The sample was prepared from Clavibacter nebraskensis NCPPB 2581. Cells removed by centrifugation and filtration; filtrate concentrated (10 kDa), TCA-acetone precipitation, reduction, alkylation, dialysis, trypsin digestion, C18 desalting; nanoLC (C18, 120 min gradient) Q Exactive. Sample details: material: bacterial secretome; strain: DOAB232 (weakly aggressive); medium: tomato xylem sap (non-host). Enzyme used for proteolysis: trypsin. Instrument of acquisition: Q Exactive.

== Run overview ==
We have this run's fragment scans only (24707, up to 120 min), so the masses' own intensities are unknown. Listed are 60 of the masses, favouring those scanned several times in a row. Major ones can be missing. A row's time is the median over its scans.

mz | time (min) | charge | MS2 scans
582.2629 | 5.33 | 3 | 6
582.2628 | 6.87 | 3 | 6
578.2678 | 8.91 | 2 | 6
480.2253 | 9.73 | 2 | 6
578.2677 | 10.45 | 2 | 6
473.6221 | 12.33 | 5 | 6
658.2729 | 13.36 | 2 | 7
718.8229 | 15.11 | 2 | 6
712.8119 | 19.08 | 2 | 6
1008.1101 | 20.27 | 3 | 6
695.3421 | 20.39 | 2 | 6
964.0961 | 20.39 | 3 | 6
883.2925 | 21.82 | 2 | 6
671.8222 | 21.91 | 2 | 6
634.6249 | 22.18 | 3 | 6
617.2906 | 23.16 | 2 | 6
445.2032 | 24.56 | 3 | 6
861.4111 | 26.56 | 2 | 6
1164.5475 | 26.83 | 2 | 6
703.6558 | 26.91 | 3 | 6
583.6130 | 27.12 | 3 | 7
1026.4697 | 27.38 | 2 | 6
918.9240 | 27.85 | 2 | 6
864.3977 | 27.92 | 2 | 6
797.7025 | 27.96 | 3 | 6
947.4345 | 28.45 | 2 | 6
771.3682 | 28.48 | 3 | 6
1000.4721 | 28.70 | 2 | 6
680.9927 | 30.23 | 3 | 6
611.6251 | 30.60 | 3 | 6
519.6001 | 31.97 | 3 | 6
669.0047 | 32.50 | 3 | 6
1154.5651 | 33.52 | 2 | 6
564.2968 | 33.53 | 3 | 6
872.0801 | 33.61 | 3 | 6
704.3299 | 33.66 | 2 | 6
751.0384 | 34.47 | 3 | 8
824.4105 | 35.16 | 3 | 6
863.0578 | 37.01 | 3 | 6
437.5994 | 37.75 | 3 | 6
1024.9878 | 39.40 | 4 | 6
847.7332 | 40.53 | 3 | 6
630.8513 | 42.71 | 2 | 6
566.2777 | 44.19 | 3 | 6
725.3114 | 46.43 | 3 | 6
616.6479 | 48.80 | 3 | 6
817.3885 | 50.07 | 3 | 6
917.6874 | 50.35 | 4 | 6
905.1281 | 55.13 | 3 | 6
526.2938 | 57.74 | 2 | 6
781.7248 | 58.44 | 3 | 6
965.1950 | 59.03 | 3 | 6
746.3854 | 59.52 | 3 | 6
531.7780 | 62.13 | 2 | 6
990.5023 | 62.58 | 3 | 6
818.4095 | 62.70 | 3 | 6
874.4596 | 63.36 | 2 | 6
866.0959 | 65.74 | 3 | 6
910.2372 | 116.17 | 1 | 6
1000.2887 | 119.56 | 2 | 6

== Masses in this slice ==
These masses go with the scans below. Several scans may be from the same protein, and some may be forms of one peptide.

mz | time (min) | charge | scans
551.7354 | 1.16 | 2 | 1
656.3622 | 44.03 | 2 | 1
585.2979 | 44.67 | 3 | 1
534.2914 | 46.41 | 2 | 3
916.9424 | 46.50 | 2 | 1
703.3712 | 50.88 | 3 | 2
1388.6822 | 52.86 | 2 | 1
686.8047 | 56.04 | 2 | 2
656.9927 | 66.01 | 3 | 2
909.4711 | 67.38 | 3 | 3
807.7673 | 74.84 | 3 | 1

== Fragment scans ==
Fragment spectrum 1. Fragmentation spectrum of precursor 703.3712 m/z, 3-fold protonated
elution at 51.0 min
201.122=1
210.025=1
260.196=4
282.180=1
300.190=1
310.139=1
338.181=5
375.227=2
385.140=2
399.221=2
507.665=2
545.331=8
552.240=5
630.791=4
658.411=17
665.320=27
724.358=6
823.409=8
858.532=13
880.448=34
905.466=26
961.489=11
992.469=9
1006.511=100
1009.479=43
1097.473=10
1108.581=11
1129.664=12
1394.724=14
Peak annotations: y2 +IK 260.196 | y3 +D 375.227 | y5 +GL 545.331 | y6 +L 658.411 | y8 +SI 858.532 | y18++ 905.466
Candidates, best first: {"VAQSADAAHEAAQSILGLDIK": "good, 90%"}

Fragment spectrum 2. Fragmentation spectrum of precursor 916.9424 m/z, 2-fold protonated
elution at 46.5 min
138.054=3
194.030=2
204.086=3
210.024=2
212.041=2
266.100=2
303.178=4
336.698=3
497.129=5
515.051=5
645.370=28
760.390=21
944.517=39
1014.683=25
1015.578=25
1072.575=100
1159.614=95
Peak annotations: y6 645.370 | y7 +D 760.390 | y9 +AI 944.517 | y11 +GA 1072.575 | y12 +S 1159.614
Candidates, best first: {"LSDGDWSGAAIDTAQGLR": "good, 90%"}

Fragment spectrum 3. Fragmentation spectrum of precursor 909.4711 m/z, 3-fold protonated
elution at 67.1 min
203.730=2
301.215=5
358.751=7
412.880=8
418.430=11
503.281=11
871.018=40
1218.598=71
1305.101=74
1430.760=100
Peak annotations: y5 503.281 | y12 1218.598 | y14 +VL 1430.760
Candidates, best first: {"DEDATLVEVNPLVLTESGDIIALDGK": "tentative, 60%", "anything else": "tentative, 40%"}

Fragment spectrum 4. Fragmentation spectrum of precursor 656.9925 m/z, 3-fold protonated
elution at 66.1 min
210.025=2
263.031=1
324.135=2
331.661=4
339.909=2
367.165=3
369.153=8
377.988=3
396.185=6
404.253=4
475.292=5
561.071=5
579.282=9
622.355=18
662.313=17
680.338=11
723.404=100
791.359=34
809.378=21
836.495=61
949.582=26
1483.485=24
Peak annotations: -
Candidates, best first: no peptide assigned

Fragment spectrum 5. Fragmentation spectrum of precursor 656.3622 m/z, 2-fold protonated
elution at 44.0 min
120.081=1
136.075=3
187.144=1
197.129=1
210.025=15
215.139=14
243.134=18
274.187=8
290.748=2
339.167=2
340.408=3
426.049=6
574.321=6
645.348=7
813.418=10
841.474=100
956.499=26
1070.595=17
Peak annotations: y6 574.321 | y7 +A 645.348 | y9 +PV 841.474 | y10 +D 956.499 | b2 +IE 243.134 | a2 215.139 | int(PV) 197.129
Candidates, best first: {"IEIDPVAGIDAAK": "good, 90%"}

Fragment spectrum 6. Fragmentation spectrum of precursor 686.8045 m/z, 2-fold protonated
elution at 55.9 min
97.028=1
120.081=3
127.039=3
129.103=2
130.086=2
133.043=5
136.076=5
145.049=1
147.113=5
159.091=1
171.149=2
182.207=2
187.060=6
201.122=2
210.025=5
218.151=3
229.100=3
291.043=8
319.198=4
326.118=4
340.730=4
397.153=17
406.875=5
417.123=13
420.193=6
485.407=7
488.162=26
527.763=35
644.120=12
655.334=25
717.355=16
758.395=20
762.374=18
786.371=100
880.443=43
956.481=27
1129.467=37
Peak annotations: -
Candidates, best first: no peptide assigned

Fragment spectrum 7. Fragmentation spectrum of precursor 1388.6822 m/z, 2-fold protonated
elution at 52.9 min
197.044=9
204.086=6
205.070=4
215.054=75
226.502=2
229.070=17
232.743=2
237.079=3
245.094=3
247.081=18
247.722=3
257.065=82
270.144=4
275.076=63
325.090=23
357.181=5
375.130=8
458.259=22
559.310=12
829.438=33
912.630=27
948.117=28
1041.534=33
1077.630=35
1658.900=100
Peak annotations: -
Candidates, best first: unidentified

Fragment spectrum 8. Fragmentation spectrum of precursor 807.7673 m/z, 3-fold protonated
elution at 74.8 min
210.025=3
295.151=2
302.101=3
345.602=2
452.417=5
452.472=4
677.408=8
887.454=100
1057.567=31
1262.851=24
Peak annotations: y9 887.454 | y11 +GL 1057.567 | b3 +DAD 302.101
Candidates, best first: {"DADVVIPEVLAELGLPAGLADTSR": "tentative, 60%", "anything else": "tentative, 40%"}

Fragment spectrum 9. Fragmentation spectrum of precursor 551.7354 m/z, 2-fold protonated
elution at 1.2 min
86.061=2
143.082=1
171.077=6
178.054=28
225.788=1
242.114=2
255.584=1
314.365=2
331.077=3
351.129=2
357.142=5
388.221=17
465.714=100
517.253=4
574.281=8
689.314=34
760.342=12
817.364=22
Peak annotations: -
Candidates, best first: no reliable match

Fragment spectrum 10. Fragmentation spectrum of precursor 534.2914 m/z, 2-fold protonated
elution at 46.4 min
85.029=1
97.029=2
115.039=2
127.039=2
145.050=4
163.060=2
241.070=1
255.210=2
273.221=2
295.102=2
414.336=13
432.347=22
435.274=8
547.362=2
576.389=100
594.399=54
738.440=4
Peak annotations: -
Candidates, best first: none found

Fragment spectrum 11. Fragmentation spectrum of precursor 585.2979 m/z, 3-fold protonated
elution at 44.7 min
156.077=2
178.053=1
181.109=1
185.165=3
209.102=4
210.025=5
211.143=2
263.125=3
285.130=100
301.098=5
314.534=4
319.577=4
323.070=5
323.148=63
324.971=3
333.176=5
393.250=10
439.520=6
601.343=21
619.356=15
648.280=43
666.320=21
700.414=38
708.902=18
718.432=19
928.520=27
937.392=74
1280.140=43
Peak annotations: y3 +ADK 333.176 | y6 +DEA 648.280 | y9 +GTM 937.392 | b2 +AH 209.102 | b6 619.356 | b7 +V 718.432 | b6-H2O 601.343 | b7-H2O 700.414 | a2 181.109 | int(PL) 211.143
Candidates, best first: {"AHPLVTVVGTMDEAADK": "good, 90%"}

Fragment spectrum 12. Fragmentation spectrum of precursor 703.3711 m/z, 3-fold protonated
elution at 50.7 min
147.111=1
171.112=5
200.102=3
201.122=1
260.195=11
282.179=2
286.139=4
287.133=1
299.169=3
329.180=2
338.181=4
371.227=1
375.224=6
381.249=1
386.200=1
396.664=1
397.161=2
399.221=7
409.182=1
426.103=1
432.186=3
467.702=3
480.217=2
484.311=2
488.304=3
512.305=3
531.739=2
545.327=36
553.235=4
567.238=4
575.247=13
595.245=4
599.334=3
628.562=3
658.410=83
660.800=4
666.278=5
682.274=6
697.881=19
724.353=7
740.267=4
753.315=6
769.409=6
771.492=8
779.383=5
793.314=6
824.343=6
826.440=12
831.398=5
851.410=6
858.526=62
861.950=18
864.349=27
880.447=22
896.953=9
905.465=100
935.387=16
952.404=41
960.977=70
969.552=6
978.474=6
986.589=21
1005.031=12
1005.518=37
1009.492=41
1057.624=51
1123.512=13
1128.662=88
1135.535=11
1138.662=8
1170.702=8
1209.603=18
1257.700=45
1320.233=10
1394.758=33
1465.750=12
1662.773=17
The same precursor as scan 1 and at about the same time. The peaks in common include scan 1's y2, y3, y5, y6, y8 and y18++.
Peak annotations: y1 +K 147.111 | y2 +I 260.195 | y3 +D 375.224 | y4 +L 488.304 | y5 +G 545.327 | y6 +L 658.410 | y7 +I 771.492 | y8 +S 858.526 | y9 +Q 986.589 | y10 +A 1057.624 | y11 +A 1128.662 | y12 +E 1257.700 | y13 +H 1394.758 | y13++ 697.881 | y16++ +DAA 826.440 | y17++ +A 861.950 | y18++ +S 905.465 | b2 +VA 171.112 | b3 +Q 299.169 | b4 +S 386.200 | y9-NH3 969.552 | y18-NH3++ 896.953 | y19-NH3++ 960.977 | b14-NH3++ 660.800 | int(AQ) 200.102 | int(SI) 201.122 | int(GLD) 286.139 | int(AQS) 287.133 | int(QSI) 329.180 | int(SILG) 371.227 | int(LGLD) 399.221 | int(AAHE) 409.182
Candidates, best first: {"VAQSADAAHEAAQSILGLDIK": "firm, 99%"}

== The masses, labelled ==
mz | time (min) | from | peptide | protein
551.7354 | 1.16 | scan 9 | unassigned | -
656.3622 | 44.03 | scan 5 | IEIDPVAGIDAAK | sucC
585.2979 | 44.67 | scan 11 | AHPLVTVVGTMDEAADK | sucC
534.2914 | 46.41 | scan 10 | unassigned | -
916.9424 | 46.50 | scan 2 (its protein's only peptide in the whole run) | LSDGDWSGAAIDTAQGLR | TPM domain-containing protein (A0AAI9EK16) (rests on one peptide)
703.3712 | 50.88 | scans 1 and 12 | VAQSADAAHEAAQSILGLDIK | sucC
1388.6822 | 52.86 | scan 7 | unassigned | -
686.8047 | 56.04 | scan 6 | unassigned | -
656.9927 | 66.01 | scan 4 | unassigned | -
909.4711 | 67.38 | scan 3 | DEDATLVEVNPLVLTESGDIIALDGK (uncertain) | sucC, if the peptide is right
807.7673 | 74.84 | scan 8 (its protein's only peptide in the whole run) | DADVVIPEVLAELGLPAGLADTSR (uncertain) | DSBA oxidoreductase (A0AAI8ZI73), if the peptide is right (rests on one peptide)

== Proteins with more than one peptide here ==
- Scans 1, 5, 11 and 12: 3 peptides of Succinate--CoA ligase [ADP-forming] subunit beta (sucC, A0AAI8ZK63). These scans cover residues 61-81, 139-151 and 364-380 of its 387 residues. Scan 3 may belong here too.